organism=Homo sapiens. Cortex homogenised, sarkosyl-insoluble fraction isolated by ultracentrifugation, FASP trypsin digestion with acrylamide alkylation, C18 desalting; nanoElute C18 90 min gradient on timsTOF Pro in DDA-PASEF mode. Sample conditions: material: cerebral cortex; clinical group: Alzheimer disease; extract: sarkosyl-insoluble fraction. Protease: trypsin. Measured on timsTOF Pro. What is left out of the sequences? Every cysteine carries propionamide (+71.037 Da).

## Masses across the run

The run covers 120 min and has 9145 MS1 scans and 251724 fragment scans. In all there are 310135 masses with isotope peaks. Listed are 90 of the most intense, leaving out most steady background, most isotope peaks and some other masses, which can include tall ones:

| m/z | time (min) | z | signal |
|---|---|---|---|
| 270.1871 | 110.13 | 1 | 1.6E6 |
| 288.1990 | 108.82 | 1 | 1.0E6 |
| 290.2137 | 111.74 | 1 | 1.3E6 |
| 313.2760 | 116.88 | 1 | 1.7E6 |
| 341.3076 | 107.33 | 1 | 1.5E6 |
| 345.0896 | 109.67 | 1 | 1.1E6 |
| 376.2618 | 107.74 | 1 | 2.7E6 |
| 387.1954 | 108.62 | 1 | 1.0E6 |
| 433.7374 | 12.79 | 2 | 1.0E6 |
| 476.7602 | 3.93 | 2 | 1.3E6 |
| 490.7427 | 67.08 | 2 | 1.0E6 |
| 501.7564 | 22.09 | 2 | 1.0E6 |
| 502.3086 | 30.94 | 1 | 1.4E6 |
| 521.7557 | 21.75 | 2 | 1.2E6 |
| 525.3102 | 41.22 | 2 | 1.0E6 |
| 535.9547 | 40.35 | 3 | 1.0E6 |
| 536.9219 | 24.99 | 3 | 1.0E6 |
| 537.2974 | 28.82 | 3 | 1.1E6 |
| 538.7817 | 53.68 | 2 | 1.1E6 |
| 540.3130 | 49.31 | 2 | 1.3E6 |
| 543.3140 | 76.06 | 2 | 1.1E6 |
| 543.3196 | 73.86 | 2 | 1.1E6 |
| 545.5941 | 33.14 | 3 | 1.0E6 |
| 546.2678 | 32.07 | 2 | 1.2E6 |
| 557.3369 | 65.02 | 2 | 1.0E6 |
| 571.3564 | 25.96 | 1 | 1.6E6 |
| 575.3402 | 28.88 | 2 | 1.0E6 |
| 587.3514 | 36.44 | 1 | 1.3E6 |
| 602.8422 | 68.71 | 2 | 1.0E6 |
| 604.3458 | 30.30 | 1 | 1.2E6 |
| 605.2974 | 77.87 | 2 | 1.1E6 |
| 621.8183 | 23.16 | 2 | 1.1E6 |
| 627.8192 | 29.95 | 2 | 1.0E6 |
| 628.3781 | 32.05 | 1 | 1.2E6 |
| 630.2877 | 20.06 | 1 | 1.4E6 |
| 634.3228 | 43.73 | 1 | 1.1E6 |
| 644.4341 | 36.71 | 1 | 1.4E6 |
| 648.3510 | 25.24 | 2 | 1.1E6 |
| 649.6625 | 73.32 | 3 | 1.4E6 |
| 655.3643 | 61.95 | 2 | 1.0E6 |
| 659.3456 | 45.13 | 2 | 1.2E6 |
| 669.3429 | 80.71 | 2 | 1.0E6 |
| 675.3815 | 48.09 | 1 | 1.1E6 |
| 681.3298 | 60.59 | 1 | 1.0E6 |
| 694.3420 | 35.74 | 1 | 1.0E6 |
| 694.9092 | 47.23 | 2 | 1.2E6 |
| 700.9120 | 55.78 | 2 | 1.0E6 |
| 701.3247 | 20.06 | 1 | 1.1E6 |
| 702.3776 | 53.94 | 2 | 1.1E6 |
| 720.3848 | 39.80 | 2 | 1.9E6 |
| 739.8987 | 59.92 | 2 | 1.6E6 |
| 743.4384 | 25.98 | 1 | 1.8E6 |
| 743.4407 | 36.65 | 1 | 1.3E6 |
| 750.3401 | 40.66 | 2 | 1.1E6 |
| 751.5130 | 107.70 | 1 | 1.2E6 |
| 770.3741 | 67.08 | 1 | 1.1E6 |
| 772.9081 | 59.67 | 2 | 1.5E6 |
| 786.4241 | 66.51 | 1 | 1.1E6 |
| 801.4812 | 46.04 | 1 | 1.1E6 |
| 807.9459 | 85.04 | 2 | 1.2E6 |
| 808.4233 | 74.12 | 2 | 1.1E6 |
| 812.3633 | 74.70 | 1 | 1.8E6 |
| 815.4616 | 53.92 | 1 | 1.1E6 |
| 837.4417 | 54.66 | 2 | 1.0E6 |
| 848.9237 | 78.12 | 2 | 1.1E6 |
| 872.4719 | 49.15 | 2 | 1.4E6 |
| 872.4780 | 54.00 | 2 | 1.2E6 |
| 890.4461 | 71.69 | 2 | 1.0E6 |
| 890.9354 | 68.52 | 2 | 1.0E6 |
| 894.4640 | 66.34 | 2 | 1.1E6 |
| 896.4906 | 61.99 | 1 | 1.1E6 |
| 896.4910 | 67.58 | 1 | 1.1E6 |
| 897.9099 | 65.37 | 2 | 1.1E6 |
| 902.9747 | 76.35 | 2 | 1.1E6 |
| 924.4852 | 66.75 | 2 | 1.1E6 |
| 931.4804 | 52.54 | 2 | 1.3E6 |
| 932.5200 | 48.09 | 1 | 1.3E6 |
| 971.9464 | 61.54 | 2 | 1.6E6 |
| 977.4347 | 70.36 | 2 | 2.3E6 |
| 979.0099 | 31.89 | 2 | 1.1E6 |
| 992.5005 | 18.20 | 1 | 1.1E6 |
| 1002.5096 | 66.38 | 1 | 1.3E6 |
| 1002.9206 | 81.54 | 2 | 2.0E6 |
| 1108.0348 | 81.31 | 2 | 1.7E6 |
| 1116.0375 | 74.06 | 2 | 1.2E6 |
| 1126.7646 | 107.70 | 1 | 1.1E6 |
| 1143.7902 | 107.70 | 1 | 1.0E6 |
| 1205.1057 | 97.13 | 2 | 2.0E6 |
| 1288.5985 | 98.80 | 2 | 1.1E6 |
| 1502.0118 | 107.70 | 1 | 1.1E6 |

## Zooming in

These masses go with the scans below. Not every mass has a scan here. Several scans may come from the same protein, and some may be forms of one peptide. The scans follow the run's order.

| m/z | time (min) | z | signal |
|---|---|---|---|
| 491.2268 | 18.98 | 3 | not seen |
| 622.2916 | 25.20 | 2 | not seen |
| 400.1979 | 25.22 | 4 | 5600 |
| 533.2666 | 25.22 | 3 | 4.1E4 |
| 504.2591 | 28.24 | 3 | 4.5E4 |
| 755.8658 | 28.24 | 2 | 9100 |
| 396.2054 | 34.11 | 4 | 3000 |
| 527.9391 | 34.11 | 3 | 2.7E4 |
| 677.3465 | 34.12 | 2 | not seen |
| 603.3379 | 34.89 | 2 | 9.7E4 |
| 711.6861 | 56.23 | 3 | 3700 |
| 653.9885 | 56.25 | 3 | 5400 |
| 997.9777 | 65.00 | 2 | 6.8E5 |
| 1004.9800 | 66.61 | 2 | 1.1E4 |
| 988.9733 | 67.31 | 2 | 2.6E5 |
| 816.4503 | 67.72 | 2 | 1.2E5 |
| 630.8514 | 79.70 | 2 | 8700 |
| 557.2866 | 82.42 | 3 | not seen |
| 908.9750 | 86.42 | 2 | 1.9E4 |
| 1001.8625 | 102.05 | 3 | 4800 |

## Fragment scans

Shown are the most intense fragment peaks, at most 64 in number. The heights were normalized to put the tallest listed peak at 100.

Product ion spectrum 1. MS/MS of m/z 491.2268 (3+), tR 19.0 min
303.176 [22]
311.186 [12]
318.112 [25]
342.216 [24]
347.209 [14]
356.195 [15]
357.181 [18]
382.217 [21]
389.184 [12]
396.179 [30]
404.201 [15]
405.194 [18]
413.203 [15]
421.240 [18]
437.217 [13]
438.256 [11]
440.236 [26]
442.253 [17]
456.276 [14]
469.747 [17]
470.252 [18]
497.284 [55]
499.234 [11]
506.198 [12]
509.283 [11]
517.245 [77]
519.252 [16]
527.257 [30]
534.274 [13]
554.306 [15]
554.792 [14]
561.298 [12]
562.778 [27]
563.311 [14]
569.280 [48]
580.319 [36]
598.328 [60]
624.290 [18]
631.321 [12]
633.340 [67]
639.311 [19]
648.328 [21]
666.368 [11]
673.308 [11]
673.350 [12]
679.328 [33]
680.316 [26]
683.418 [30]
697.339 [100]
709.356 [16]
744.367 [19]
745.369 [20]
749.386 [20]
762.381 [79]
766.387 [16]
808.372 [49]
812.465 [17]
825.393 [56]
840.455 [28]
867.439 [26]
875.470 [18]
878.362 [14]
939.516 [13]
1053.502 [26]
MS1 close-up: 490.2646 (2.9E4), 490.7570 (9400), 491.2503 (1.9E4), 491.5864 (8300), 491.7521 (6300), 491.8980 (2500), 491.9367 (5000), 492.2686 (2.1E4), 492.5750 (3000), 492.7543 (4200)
Assigned peaks: y2 +QR 303.176; y3 +H 440.236; y4 +E 569.280; y5 +Q 697.339; y6 +Q 825.393; y6 2+ 413.203; y7 2+ +L 469.747; y8 +D 1053.502; y8 2+ 527.257; y9 2+ +A 562.778; y5-H2O 679.328; y5-NH3 680.316; y6-NH3 808.372; y6-H2O 2+ 404.201; MAD internal 318.112; y7 2+ isotope 470.252
Best hit: SEMADLQQEHQR
Confidence: 99%
Alternatives: nothing close
Source protein: Kinesin-like protein KIF3A (KIF3A, Q9Y496)
Probably mixed in: RKPDTIEVQQMK (3+, m/z 491.60): b4 497.284; y4 534.274; b5 598.328; y5 633.340; y6 762.381; b7 840.455; y7 875.470

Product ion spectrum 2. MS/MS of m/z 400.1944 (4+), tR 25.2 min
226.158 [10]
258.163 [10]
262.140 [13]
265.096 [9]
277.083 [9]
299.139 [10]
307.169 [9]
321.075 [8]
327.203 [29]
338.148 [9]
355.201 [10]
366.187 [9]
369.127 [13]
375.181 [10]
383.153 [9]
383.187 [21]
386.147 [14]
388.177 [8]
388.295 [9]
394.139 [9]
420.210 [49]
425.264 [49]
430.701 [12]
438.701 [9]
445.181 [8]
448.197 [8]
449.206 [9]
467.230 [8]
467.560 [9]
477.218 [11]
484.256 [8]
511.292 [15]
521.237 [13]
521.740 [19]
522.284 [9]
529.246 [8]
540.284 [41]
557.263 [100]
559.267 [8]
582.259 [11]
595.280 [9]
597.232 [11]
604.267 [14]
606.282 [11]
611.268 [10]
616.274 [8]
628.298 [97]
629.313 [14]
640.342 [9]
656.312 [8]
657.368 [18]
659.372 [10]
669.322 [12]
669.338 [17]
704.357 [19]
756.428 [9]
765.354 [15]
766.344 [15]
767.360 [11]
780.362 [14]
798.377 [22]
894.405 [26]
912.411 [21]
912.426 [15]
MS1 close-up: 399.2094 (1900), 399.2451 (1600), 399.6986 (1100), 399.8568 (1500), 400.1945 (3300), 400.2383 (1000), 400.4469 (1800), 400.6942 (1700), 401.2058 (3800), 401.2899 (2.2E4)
Assigned peaks: y3 +NMR 420.210; y4 +H 557.263; y5 +A 628.298; y6 +H 765.354; y6 2+ 383.187; y7 +E 894.405; y8 2+ +F 521.237; b7 704.357; y5-NH3 611.268; y7-H2O 2+ 438.701; y10-H2O 2+ 604.267; b4-H2O 355.201; EHA internal 338.148; HNM internal 383.153
Best hit: TGTIT[-18.0106]TFEHAHNMR
Confidence: 25%
Alternatives: TGTITT[-18.0106]FEHAHNMR (25%); T[-18.0106]GTITTFEHAHNMR (20%); TGT[-18.0106]ITTFEHAHNMR (15%)
Positional isomers that this scan does not fully resolve.
Source protein: Elongation factor 2 (EEF2, P13639)

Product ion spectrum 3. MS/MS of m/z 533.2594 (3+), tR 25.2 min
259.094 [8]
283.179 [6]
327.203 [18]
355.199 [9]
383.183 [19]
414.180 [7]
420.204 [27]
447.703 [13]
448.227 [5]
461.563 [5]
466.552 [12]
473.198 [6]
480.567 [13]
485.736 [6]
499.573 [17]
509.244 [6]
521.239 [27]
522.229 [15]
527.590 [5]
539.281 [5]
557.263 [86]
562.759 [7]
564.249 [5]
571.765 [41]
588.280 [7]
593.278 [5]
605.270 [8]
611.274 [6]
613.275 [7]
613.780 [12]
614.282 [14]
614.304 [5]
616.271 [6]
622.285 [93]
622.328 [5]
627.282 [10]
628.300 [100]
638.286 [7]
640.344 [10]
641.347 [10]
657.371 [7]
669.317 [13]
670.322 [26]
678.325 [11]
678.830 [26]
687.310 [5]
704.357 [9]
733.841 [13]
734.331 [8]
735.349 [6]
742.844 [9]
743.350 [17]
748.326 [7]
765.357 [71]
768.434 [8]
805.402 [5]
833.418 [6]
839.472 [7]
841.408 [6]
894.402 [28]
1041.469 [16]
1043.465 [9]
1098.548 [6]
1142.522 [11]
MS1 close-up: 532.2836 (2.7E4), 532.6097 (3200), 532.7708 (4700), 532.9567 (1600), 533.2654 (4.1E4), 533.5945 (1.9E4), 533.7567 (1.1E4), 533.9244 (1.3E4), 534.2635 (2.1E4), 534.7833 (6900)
Assigned peaks: y3 +NMR 420.204; y4 +H 557.263; y5 +A 628.300; y6 +H 765.357; y6 2+ 383.183; y7 +E 894.402; y7 2+ 447.703; y8 +F 1041.469; y8 2+ 521.239; y9 +T 1142.522; y9 2+ 571.765; y10 2+ +T 622.285; y11 2+ +I 678.830; b4 355.199; b7 +TTF 704.357; b9 2+ +EH 485.736; y5-NH3 611.274; y6-NH3 748.326; y9-H2O 2+ 562.759; y11-NH3 2+ 670.322; b6-H2O 539.281; a4 327.203; FEH internal 414.180
Best hit: T[-18.0106]GTITTFEHAHNMR
Confidence: 50%
Alternatives: TGT[-18.0106]ITTFEHAHNMR (40%)
Positional isomers that this scan does not fully resolve.
Source protein: Elongation factor 2 (EEF2, P13639)

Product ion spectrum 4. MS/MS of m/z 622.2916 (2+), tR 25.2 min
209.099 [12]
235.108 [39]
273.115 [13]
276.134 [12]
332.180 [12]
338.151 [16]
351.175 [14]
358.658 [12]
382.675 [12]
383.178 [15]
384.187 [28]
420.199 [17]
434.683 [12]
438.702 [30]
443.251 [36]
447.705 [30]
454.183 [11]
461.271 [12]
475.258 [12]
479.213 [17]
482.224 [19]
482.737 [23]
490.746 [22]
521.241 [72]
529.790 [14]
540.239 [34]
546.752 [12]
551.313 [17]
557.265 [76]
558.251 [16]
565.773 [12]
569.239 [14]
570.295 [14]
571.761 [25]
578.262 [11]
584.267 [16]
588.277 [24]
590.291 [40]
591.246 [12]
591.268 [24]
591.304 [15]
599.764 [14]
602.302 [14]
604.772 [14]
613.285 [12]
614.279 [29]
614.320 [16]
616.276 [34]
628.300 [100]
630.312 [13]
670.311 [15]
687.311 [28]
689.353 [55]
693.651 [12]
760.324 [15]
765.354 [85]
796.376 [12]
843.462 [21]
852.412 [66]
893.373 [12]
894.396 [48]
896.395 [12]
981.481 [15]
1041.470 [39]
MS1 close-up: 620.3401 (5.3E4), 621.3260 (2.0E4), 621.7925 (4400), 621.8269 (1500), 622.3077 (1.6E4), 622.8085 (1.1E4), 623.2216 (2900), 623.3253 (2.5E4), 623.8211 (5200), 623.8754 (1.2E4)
Assigned peaks: y3 +NMR 420.199; y4 +H 557.265; y5 +A 628.300; y6 +H 765.354; y6 2+ 383.178; y7 +E 894.396; y7 2+ 447.705; y8 +F 1041.470; y8 2+ 521.241; y9 2+ +T 571.761; b4 479.213; b5 +H 616.276; b6 +A 687.311; y4-NH3 540.239; y7-H2O 2+ 438.702; a5 588.277; precursor-H2O 2+ 613.285
Best hit: TTFEHAHNMR
Confidence: 99%
Alternatives: nothing close
Source protein: Elongation factor 2 (EEF2, P13639)

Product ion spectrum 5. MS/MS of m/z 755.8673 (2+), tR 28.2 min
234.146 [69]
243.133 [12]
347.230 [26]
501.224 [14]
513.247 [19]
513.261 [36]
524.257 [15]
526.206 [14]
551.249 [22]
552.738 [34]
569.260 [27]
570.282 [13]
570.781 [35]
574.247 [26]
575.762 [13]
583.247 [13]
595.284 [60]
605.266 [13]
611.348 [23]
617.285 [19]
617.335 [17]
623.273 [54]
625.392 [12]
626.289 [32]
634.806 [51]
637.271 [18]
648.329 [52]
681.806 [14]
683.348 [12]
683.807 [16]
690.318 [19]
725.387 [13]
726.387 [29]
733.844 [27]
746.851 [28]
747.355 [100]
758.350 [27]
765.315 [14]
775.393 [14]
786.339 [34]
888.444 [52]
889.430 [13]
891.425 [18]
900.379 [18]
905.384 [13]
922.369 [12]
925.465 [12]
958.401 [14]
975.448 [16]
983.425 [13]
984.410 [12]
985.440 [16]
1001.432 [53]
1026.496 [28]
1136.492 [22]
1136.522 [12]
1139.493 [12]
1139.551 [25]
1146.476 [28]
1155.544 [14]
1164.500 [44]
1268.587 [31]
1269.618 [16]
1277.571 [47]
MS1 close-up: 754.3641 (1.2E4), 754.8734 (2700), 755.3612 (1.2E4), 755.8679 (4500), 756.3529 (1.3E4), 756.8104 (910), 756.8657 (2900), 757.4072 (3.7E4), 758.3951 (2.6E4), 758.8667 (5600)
Assigned peaks: y2 +SK 234.146; y3 +I 347.230; y5 +TY 611.348; y6 +N 725.387; y7 +Y 888.444; y8 2+ +H 513.261; y9 +N 1139.551; y9 2+ 570.282; y10 +E 1268.587; y10 2+ 634.806; b2 +LE 243.133; b5 +ENH 623.273; b6 +Y 786.339; b7 +N 900.379; b8 +T 1001.432; b8 2+ 501.224; b9 +Y 1164.500; b10 +I 1277.571; y10-NH3 2+ 626.289; y11-H2O 2+ 690.318; b5-H2O 605.266; b8-H2O 983.425; b8-NH3 984.410; b9-H2O 1146.476; b9-NH3 2+ 574.247; a5 595.284; a6 758.350; precursor-H2O 2+ 746.851; precursor-NH3 2+ 747.355
Best hit: LEENHYNTYISK
Confidence: 99%
Alternatives: nothing close
Source protein: Fibroblast growth factor 1 (FGF1, P05230)

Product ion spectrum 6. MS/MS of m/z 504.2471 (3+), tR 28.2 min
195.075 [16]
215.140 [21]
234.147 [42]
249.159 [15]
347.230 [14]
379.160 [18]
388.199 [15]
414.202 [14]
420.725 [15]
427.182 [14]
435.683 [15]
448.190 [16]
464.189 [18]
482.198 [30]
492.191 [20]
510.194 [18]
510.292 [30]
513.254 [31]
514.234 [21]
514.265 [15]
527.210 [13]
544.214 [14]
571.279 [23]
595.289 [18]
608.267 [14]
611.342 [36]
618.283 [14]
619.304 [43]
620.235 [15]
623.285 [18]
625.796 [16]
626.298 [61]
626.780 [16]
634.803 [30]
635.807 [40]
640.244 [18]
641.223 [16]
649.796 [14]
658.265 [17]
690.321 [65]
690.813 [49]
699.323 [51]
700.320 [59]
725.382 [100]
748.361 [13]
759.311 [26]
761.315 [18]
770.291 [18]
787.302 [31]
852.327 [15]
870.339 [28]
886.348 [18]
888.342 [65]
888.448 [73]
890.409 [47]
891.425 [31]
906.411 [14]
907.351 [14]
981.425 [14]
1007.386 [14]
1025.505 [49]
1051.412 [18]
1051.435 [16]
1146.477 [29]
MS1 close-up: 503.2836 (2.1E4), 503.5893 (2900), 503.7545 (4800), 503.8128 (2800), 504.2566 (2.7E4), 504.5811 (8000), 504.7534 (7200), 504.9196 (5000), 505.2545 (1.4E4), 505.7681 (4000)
Same neutral mass as scan 5, in a different charge state and at about the same time. The peaks in common include scan 5's b5, y2, y3, y5, y6, y7, y8 2+ and y10 2+.
Assigned peaks: y2 +SK 234.147; y3 +I 347.230; y4 +Y 510.292; y5 +T 611.342; y6 +N 725.382; y7 +Y 888.448; y8 +H 1025.505; y8 2+ 513.254; y10 2+ +EN 634.803; y11 2+ +E 699.323; b5 623.285; y10-H2O 2+ 625.796; y10-NH3 2+ 626.298; y11-H2O 2+ 690.321; y11-NH3 2+ 690.813; b9-H2O 1146.477; a2 215.140; a5 595.289; YNT internal 379.160; EENH internal 510.194; ENHY internal 544.214
Best hit: LEENHYNTYISK
Confidence: 99%
Alternatives: nothing close
Source protein: Fibroblast growth factor 1 (FGF1, P05230)

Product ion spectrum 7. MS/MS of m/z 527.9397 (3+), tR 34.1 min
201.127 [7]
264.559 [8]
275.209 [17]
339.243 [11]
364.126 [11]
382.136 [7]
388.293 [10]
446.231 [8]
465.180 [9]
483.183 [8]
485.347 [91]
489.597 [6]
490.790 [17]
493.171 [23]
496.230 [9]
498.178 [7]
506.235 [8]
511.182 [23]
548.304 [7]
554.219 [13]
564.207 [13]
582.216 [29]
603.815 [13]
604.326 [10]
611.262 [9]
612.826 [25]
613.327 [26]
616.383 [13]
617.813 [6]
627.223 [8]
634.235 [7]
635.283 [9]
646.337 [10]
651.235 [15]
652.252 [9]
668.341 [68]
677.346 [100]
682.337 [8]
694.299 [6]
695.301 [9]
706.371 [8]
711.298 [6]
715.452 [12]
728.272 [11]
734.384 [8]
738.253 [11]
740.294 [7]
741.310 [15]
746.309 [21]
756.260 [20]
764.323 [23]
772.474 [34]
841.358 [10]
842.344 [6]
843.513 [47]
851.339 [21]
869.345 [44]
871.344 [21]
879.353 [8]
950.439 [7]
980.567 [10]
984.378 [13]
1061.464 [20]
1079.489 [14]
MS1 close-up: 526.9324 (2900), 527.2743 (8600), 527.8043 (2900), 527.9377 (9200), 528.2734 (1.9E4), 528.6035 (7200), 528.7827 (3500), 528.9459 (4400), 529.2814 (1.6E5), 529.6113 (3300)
Assigned peaks: y2 +KK 275.209; y3 +I 388.293; y4 +P 485.347; y6 +CI 772.474; y7 +A 843.513; y8 +H 980.567; y8 2+ 490.790; y9 2+ +D 548.304; y10 2+ +E 612.826; y11 2+ +E 677.346; y12 3+ +L 489.597; b8 984.378; y10-H2O 2+ 603.815; y11-H2O 2+ 668.341; a2 201.127; PIK internal 339.243; EDH-H2O internal 364.126; EDH internal 382.136; DHAC internal 498.178; EEDH internal 511.182; y10 2+ isotope 613.327
Best hit: DLEEDHACIPIKK
Confidence: 99%
Alternatives: nothing close
Source protein: Elongation factor 2 (EEF2, P13639)

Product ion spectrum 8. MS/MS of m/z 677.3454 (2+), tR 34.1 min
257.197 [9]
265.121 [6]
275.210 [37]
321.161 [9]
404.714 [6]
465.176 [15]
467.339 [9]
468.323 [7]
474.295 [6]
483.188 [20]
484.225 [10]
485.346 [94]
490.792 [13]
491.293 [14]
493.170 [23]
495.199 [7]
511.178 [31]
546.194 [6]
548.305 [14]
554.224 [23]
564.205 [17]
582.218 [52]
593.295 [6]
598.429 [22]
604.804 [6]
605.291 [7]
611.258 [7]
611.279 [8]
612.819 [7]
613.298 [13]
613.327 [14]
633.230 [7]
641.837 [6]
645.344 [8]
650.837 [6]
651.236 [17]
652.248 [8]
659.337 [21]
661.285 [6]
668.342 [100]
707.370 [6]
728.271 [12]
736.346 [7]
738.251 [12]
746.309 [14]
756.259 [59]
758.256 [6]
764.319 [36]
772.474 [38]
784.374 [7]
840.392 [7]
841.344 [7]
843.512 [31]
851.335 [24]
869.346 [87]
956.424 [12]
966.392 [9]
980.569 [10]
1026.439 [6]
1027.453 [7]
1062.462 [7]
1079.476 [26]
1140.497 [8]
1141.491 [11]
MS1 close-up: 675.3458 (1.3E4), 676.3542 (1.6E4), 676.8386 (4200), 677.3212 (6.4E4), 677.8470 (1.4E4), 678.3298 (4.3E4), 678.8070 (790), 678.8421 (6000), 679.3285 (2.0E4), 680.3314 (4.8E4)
Relative to scan 7, the neutral mass is about 228.12 Da lighter. Shared peaks include that scan's y2, y4, y6, y7, y8, y8 2+, y9 2+ and y10 2+. Shifted by that mass: that scan's b8 to 756.259 (b6 here).
Assigned peaks: y2 +KK 275.210; y4 +PI 485.346; y5 +I 598.429; y6 +C 772.474; y7 +A 843.512; y8 +H 980.569; y8 2+ 490.792; y9 2+ +D 548.305; y10 2+ +E 612.819; b4 511.178; b5 +A 582.218; b6 +C 756.259; b7 +I 869.346; b8 +P 966.392; b9 +I 1079.476; y2-H2O 257.197; y4-NH3 468.323; b4-H2O 493.170; b5-H2O 564.205; b6-H2O 738.251; b7-H2O 851.335; a5 554.224; a6 728.271; precursor-H2O 2+ 668.342; y8 2+ isotope 491.293
Best hit: EEDHACIPIKK
Confidence: 99%
Alternatives: nothing close
Source protein: Elongation factor 2 (EEF2, P13639)

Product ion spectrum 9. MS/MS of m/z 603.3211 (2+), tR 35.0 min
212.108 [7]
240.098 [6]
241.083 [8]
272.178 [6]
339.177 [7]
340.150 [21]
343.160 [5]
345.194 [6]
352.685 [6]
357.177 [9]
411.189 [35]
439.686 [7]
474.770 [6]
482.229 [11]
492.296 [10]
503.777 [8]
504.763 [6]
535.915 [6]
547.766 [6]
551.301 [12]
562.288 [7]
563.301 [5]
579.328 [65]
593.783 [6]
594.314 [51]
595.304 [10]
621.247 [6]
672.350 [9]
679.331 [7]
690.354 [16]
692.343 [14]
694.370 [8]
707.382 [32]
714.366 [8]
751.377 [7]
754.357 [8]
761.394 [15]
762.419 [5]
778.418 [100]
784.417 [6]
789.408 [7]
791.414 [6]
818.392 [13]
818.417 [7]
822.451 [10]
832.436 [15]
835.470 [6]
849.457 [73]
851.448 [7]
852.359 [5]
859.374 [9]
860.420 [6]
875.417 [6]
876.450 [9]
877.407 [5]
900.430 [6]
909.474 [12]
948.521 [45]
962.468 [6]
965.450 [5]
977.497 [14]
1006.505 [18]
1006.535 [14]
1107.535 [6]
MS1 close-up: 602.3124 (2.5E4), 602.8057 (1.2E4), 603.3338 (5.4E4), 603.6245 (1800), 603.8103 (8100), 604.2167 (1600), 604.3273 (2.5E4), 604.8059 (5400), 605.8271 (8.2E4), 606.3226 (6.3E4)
Assigned peaks: y4 492.296; y5 +S 579.328; y6 +Q 707.382; y7 +A 778.418; y8 +A 849.457; y9 +V 948.521; y9 2+ 474.770; b3 +QEV 357.177; y5-NH3 562.288; y6-NH3 690.354; y6-H2O 2+ 345.194; y7-NH3 761.394; y8-NH3 832.436; b2-H2O 240.098; b2-NH3 241.083; b3-NH3 340.150; b4-NH3 411.189; b5-NH3 482.229; b9-H2O 900.430; precursor-H2O 2+ 594.314
Best hit: QEVAAQSGFIR
Confidence: 99%
Alternatives: nothing close
Source protein: Long-chain-fatty-acid--CoA ligase ACSBG1 (ACSBG1, Q96GR2)

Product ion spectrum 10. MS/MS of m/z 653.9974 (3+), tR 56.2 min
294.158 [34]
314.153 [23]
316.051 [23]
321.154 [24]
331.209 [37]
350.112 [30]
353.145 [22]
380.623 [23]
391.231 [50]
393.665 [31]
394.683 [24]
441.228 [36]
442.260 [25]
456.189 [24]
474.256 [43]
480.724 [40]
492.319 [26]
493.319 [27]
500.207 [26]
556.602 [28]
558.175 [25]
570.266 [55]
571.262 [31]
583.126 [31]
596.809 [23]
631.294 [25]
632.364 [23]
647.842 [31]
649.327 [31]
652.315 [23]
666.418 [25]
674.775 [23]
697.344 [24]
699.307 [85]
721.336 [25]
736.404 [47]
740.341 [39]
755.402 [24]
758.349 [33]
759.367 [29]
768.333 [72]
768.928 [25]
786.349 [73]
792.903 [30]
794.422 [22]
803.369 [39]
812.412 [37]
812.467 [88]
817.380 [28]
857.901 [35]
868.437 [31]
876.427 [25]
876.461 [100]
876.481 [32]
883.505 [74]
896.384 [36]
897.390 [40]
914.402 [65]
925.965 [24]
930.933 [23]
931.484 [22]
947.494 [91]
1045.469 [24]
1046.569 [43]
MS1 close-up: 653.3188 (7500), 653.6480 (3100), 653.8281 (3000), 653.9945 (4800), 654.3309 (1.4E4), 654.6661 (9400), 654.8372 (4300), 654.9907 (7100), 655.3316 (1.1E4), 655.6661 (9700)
Assigned peaks: y4 492.319; y6 +PM[+15.9949] 736.404; y8 +GT[-18.0106] 876.461; y9 +A 947.494; y9 2+ 474.256; y10 +V 1046.569; b3 +GHV 294.158; b4 +F 441.228; b5 +E 570.266; b6 +E 699.307; b7 +S 786.349; b8 +Q 914.402; b11 2+ +VAG 571.262; b16 2+ 857.901; y8-CH4SO 812.467; y9-CH4SO 883.505; b7-H2O 768.333; b8-H2O 896.384; b8-NH3 897.390; b13-H2O 2+ 652.315; a7 758.349
Best hit: GHVFEESQVAGT[-18.0106]PM[+15.9949]FVVK
Confidence: 65%
Alternatives: GHVFEESQVAGT[-18.0106]P[+15.9949]MFVVK (25%)
Positional isomers that this scan does not fully resolve.
Source protein: Elongation factor 2 (EEF2, P13639)

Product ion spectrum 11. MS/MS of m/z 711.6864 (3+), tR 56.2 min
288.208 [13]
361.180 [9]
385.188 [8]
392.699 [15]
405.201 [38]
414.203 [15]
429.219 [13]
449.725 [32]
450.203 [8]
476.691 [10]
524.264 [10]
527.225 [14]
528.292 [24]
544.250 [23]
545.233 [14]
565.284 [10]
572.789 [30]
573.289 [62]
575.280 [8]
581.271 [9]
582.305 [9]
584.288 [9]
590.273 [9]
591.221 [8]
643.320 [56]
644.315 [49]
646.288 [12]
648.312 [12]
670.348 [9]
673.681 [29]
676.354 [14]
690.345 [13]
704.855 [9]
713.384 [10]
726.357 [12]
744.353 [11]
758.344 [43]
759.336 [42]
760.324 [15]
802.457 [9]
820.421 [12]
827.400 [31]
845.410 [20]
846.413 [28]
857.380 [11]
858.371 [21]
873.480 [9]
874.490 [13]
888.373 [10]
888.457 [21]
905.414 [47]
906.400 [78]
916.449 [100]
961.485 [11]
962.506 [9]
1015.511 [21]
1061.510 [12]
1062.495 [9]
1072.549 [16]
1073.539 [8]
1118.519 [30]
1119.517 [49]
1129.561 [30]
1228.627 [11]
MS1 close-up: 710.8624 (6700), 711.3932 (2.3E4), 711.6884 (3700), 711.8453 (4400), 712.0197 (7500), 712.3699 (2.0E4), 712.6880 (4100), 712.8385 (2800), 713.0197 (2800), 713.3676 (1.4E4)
Assigned peaks: y3 +ADR 361.180; y5 +S[-18.0106]N 544.250; y7 +DV 758.344; y8 +F 905.414; b5 429.219; b6 +V 528.292; b7 +D 643.320; b8 +T 744.353; b13 1129.561; b13 2+ 565.284; b14 +V 1228.627; y5-NH3 527.225; y8-NH3 888.373; b8-H2O 726.357
Best hit: RGTGGVDTAAVGSVFDVS[-18.0106]NADR
Confidence: 25%
Alternatives: RGTGGVDTAAVGSVFDVSNAD[-18.0106]R (10%)
Positional isomers that this scan does not fully resolve.
Source protein: Creatine kinase M-type (CKM, P06732), if the peptide is right

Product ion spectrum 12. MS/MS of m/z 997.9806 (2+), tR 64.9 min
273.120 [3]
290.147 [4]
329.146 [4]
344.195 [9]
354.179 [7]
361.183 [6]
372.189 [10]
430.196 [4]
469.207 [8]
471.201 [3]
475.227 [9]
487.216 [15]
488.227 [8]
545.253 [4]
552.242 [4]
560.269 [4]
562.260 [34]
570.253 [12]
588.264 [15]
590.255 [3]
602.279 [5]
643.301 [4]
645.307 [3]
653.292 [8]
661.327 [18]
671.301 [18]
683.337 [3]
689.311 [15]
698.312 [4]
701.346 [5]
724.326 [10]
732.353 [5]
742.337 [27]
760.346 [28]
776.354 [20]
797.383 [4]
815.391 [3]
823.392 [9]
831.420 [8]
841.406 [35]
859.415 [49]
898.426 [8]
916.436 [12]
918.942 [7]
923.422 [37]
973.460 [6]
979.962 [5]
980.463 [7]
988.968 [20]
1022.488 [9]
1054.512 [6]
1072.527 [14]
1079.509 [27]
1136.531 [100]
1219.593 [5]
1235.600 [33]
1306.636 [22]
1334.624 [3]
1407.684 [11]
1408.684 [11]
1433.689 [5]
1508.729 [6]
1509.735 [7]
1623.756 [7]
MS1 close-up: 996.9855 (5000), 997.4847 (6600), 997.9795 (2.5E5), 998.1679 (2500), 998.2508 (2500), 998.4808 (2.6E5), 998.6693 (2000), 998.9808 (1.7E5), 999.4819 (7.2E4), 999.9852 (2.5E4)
Assigned peaks: y2 +DR 290.147; y3 +A 361.183; y4 +N 475.227; y5 +S 562.260; y6 +V 661.327; y7 +D 776.354; y8 +F 923.422; y9 +V 1022.488; y10 +G 1079.509; y14 1407.684; y15 +T 1508.729; y16 +D 1623.756; y19 2+ +GGV 918.942; b4 273.120; b5 +V 372.189; b6 +D 487.216; b7 +T 588.264; b11 916.436; b12 +G 973.460; b13 +V 1072.527; b14 +F 1219.593; b15 +D 1334.624; b16 +V 1433.689; b5-H2O 354.179; b6-H2O 469.207; b7-H2O 570.253; b11-H2O 898.426; b13-H2O 1054.512; a5 344.195; a7 560.269; a15 1306.636; precursor-H2O 2+ 988.968; GGVD internal 329.146; y14 isotope 1408.684; y15 isotope 1509.735
Best hit: GTGGVDTAAVSGVFDVSNADR
Confidence: 50%
Alternatives: GTGGVDTAAVGSVFDVSNADR (25%)
These differ by one swap of neighbours.

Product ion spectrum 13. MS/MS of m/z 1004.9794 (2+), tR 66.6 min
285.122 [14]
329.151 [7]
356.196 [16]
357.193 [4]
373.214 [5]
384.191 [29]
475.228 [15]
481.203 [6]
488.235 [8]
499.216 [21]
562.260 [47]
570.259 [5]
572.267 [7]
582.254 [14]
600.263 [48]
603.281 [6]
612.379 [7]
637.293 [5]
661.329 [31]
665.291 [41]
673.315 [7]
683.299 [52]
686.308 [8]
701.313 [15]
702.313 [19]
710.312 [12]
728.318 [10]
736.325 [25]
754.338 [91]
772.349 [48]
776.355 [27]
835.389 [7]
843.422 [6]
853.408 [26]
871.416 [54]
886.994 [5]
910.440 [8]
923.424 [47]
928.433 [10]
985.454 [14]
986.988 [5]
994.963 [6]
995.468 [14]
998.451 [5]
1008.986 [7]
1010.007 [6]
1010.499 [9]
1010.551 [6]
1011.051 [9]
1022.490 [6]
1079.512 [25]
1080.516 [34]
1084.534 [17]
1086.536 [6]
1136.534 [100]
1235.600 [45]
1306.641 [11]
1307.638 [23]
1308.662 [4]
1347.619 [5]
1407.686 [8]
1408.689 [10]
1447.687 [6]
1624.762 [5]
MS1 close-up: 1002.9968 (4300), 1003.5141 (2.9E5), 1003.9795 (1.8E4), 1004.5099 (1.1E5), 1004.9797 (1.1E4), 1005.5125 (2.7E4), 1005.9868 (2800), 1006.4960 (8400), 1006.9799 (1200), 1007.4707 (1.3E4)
Assigned peaks: none made
Best hit: not identified

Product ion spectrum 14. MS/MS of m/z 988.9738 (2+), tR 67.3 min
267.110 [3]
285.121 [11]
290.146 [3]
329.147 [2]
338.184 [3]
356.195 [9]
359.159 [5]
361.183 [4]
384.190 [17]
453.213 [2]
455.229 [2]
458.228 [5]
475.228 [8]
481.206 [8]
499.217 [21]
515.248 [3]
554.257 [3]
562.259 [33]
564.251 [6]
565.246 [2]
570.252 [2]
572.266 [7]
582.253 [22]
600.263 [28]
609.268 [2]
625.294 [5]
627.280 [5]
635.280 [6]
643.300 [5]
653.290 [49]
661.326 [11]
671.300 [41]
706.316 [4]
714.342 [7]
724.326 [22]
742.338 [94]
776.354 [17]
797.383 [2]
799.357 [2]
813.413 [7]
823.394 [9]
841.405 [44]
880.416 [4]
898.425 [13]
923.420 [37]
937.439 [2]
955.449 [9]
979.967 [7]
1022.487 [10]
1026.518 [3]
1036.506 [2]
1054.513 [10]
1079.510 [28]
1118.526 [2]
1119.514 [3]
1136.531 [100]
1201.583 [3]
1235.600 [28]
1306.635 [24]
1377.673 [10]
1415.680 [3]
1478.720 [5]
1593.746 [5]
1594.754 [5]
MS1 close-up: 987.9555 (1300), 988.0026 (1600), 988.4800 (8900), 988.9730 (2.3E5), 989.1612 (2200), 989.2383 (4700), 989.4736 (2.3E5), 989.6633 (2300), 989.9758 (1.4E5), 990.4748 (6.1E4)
Assigned peaks: y2 +DR 290.146; y3 +A 361.183; y4 +N 475.228; y5 +S 562.259; y6 +V 661.326; y7 +D 776.354; y8 +F 923.420; y9 +V 1022.487; y10 +G 1079.510; b11 898.425; b12 +G 955.449; b13 +V 1054.513; b14 +F 1201.583; b16 +DV 1415.680; b7-H2O 570.252; b11-H2O 880.416; b12-H2O 937.439; b13-H2O 1036.506; a13 1026.518; precursor-H2O 2+ 979.967; GGVD internal 329.147; DTAA internal 359.159
Best hit: GTGGVDTAAVS[-18.0106]GVFDVSNADR
Confidence: 10%
Alternatives: GT[-18.0106]GGVDTAAVGSVFDVSNADR (10%); GTGGVDT[-18.0106]AAVGSVFDVSNADR (5%); GTGGVDTAAVGS[-18.0106]VFDVSNADR (5%)

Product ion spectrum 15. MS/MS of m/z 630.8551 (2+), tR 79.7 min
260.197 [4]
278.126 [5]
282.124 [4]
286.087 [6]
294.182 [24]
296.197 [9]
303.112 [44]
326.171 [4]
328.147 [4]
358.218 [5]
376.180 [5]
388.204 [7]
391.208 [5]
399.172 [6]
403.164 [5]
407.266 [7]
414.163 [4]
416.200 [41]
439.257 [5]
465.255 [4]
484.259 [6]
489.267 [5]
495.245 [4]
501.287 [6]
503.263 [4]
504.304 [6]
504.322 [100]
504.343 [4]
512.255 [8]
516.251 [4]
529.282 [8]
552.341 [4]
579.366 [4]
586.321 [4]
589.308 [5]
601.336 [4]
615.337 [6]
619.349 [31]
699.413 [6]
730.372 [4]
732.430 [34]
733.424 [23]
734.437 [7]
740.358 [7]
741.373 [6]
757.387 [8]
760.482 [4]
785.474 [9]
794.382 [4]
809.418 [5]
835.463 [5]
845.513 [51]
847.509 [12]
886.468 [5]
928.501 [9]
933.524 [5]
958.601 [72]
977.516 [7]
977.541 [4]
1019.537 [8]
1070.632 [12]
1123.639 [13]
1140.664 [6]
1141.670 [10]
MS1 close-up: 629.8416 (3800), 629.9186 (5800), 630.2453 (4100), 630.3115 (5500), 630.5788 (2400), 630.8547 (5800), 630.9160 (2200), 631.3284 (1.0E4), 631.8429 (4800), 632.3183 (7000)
Assigned peaks: y2 +FK 294.182; y3 +I 407.266; y4 +P 504.322; y5 +D 619.349; y6 +L 732.430; y7 +I 845.513; y8 +L 958.601; b2 +CQ 303.112; b3 +L 416.200; b4 +I 529.282; b6 +LD 757.387; y5-H2O 601.336; b2-NH3 286.087; b3-NH3 399.172; b4-NH3 512.255; b6-NH3 740.358; a3 388.204; a4 501.287; LDP internal 326.171; ILDP internal 439.257
Best hit: CQLILDPIFK
Confidence: 99%
Alternatives: nothing close
Source protein: Elongation factor 2 (EEF2, P13639)

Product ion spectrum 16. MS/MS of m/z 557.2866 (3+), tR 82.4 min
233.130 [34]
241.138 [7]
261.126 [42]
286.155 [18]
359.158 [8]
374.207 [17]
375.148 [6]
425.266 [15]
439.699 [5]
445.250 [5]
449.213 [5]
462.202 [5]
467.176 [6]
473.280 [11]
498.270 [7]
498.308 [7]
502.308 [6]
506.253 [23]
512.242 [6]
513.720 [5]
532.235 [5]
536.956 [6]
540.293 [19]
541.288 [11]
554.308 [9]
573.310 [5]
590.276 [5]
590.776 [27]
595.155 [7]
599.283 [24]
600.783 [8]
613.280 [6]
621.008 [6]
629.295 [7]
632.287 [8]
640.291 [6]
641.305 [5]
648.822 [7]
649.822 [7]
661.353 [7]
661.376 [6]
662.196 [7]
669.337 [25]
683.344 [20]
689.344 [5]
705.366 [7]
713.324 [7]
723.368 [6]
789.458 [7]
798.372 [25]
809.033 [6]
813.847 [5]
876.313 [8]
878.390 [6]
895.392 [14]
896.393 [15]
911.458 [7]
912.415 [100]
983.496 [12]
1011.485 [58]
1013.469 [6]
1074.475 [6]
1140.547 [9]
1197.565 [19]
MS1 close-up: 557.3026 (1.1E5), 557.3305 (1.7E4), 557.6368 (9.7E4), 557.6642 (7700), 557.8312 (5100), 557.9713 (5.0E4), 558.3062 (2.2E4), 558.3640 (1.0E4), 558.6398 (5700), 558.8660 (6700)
Assigned peaks: y3 +HLR 425.266; y4 +D 540.293; y5 +E 669.337; y6 +E 798.372; y7 +N 912.415; y8 +V 1011.485; y8 2+ 506.253; y9 +W 1197.565; y9 2+ 599.283; y10 2+ +V 648.822; y11 2+ +L 705.366; b2 +[+26.0157]-SF 261.126; b3 +L 374.207; b4 +V 473.280; y7-NH3 895.392; y9-H2O 2+ 590.276; y9-NH3 2+ 590.776; b8-H2O 983.496; a2 233.130; VW internal 286.155; LVWV internal 498.308; y7-NH3 isotope 896.393
Best hit: [+26.0157]-SFLVWVNEEDHLR
Confidence: 80%
Alternatives: nothing close
Source protein: Creatine kinase M-type (CKM, P06732), if the peptide is right

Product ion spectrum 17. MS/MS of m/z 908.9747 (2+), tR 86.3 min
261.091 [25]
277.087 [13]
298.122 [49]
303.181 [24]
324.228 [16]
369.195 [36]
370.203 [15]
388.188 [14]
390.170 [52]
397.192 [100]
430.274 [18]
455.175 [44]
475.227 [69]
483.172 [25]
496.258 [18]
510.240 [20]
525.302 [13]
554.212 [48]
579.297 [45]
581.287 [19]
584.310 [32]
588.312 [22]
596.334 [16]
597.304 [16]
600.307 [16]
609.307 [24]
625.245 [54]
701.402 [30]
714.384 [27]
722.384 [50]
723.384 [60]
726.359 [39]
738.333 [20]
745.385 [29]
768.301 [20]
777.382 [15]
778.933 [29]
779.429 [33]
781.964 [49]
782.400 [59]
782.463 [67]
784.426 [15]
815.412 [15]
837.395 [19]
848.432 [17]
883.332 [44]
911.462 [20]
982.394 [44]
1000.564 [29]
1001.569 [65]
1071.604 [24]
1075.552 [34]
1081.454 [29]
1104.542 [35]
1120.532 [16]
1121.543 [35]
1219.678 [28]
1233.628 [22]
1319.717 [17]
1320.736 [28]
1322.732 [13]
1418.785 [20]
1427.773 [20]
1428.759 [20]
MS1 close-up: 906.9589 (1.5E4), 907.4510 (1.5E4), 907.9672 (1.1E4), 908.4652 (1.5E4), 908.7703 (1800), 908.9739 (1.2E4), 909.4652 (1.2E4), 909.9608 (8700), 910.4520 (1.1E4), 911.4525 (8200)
Assigned peaks: y2 +QR 303.181; y4 +GD 475.227; y5 +I 588.312; y6 +L 701.402; y7 +M[+15.9949] 848.432; y10 +SNA 1120.532; y11 +I 1233.628; y13 2+ +PI 722.384; y14 2+ +L 778.933; b2 +ME 261.091; b5 +LPI 584.310; b7 +IS 784.426; y14 2+ isotope 779.429
Best hit: MELPIISNAM[+15.9949]LIGDQR
Confidence: 90%
Alternatives: M[+15.9949]ELPIISNAMLIGDQR (5%)
Positional isomers that this scan does not fully resolve.
Source protein: Long-chain-fatty-acid--CoA ligase ACSBG1 (ACSBG1, Q96GR2)

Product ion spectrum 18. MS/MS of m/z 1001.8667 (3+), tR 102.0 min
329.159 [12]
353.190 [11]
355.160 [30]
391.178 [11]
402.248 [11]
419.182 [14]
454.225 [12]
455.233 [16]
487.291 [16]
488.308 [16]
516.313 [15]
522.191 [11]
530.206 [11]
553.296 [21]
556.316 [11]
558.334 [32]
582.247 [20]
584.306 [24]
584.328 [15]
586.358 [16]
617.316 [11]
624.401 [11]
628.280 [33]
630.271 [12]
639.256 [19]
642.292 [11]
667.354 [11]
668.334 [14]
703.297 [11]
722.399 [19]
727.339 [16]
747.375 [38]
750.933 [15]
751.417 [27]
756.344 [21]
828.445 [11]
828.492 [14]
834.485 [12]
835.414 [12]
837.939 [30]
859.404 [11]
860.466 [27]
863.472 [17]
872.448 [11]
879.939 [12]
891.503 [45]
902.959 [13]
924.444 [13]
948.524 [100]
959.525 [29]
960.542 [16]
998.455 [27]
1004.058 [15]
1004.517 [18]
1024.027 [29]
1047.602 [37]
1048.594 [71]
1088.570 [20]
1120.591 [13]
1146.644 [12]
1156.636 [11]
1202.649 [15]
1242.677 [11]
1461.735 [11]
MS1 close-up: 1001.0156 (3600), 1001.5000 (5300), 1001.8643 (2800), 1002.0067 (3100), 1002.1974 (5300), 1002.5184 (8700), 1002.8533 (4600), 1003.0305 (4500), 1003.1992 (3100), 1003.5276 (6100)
Assigned peaks: y3 +LNR 402.248; y5 +GV 558.334; y7 +IY 834.485; y8 +G 891.503; y9 +G 948.524; y10 +V 1047.602; y11 +V 1146.644; y15 2+ 837.939; b5 584.306; b6 +Y 747.375; b7 +L 860.466; b8 +V 959.525; b9 +E 1088.570; y20-NH3 2+ 1120.591; a5 556.316; PEQ internal 355.160; PIYL internal 487.291; PEQVV internal 553.296; PIYLV internal 586.358
Best hit: LMEPIYLVEIQCPEQVVGGIYGVLNR
Confidence: 99%
Alternatives: nothing close
Source protein: Elongation factor 2 (EEF2, P13639)

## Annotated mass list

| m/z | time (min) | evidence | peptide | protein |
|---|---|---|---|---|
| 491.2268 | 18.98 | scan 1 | SEMADLQQEHQR | KIF3A |
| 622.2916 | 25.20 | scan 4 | TTFEHAHNMR | EEF2 |
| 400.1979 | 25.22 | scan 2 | TGTIT[-18.0106]TFEHAHNMR (site uncertain) | EEF2 |
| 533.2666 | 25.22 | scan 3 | T[-18.0106]GTITTFEHAHNMR (site uncertain) | EEF2 |
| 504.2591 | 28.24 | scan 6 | LEENHYNTYISK | FGF1 |
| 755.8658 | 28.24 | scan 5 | LEENHYNTYISK | FGF1 |
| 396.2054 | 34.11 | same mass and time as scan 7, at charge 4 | DLEEDHACIPIKK | EEF2 |
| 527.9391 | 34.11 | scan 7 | DLEEDHACIPIKK | EEF2 |
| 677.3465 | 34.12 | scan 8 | EEDHACIPIKK | EEF2 |
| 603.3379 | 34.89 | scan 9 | QEVAAQSGFIR | ACSBG1 |
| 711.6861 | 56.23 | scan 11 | RGTGGVDTAAVGSVFDVS[-18.0106]NADR (only a guess) | CKM, if the peptide is right |
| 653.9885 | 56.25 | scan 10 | GHVFEESQVAGT[-18.0106]PM[+15.9949]FVVK (site uncertain) | EEF2 |
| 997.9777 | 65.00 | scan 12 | GTGGVDTAAVSGVFDVSNADR (only a guess) | - |
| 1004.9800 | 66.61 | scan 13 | unlabelled | - |
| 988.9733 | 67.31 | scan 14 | GTGGVDTAAVS[-18.0106]GVFDVSNADR (only a guess) | - |
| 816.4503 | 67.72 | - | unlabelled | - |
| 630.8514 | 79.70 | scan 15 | CQLILDPIFK | EEF2 |
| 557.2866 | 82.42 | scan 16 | [+26.0157]-SFLVWVNEEDHLR (uncertain) | CKM, if the peptide is right |
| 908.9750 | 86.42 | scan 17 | MELPIISNAM[+15.9949]LIGDQR (site uncertain) | ACSBG1 |
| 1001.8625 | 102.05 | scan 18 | LMEPIYLVEIQCPEQVVGGIYGVLNR | EEF2 |

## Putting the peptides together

- Scans 2, 3, 4, 7, 8, 10, 15 and 18: 7 peptides of Elongation factor 2 (EEF2, P13639). These scans cover residues 290-299, 482-495, 560-572, 740-765 and 768-785 of its 858 residues.
- Scans 9 and 17: 2 peptides of Long-chain-fatty-acid--CoA ligase ACSBG1 (ACSBG1, Q96GR2). These scans cover residues 387-397 and 589-604 of its 724 residues.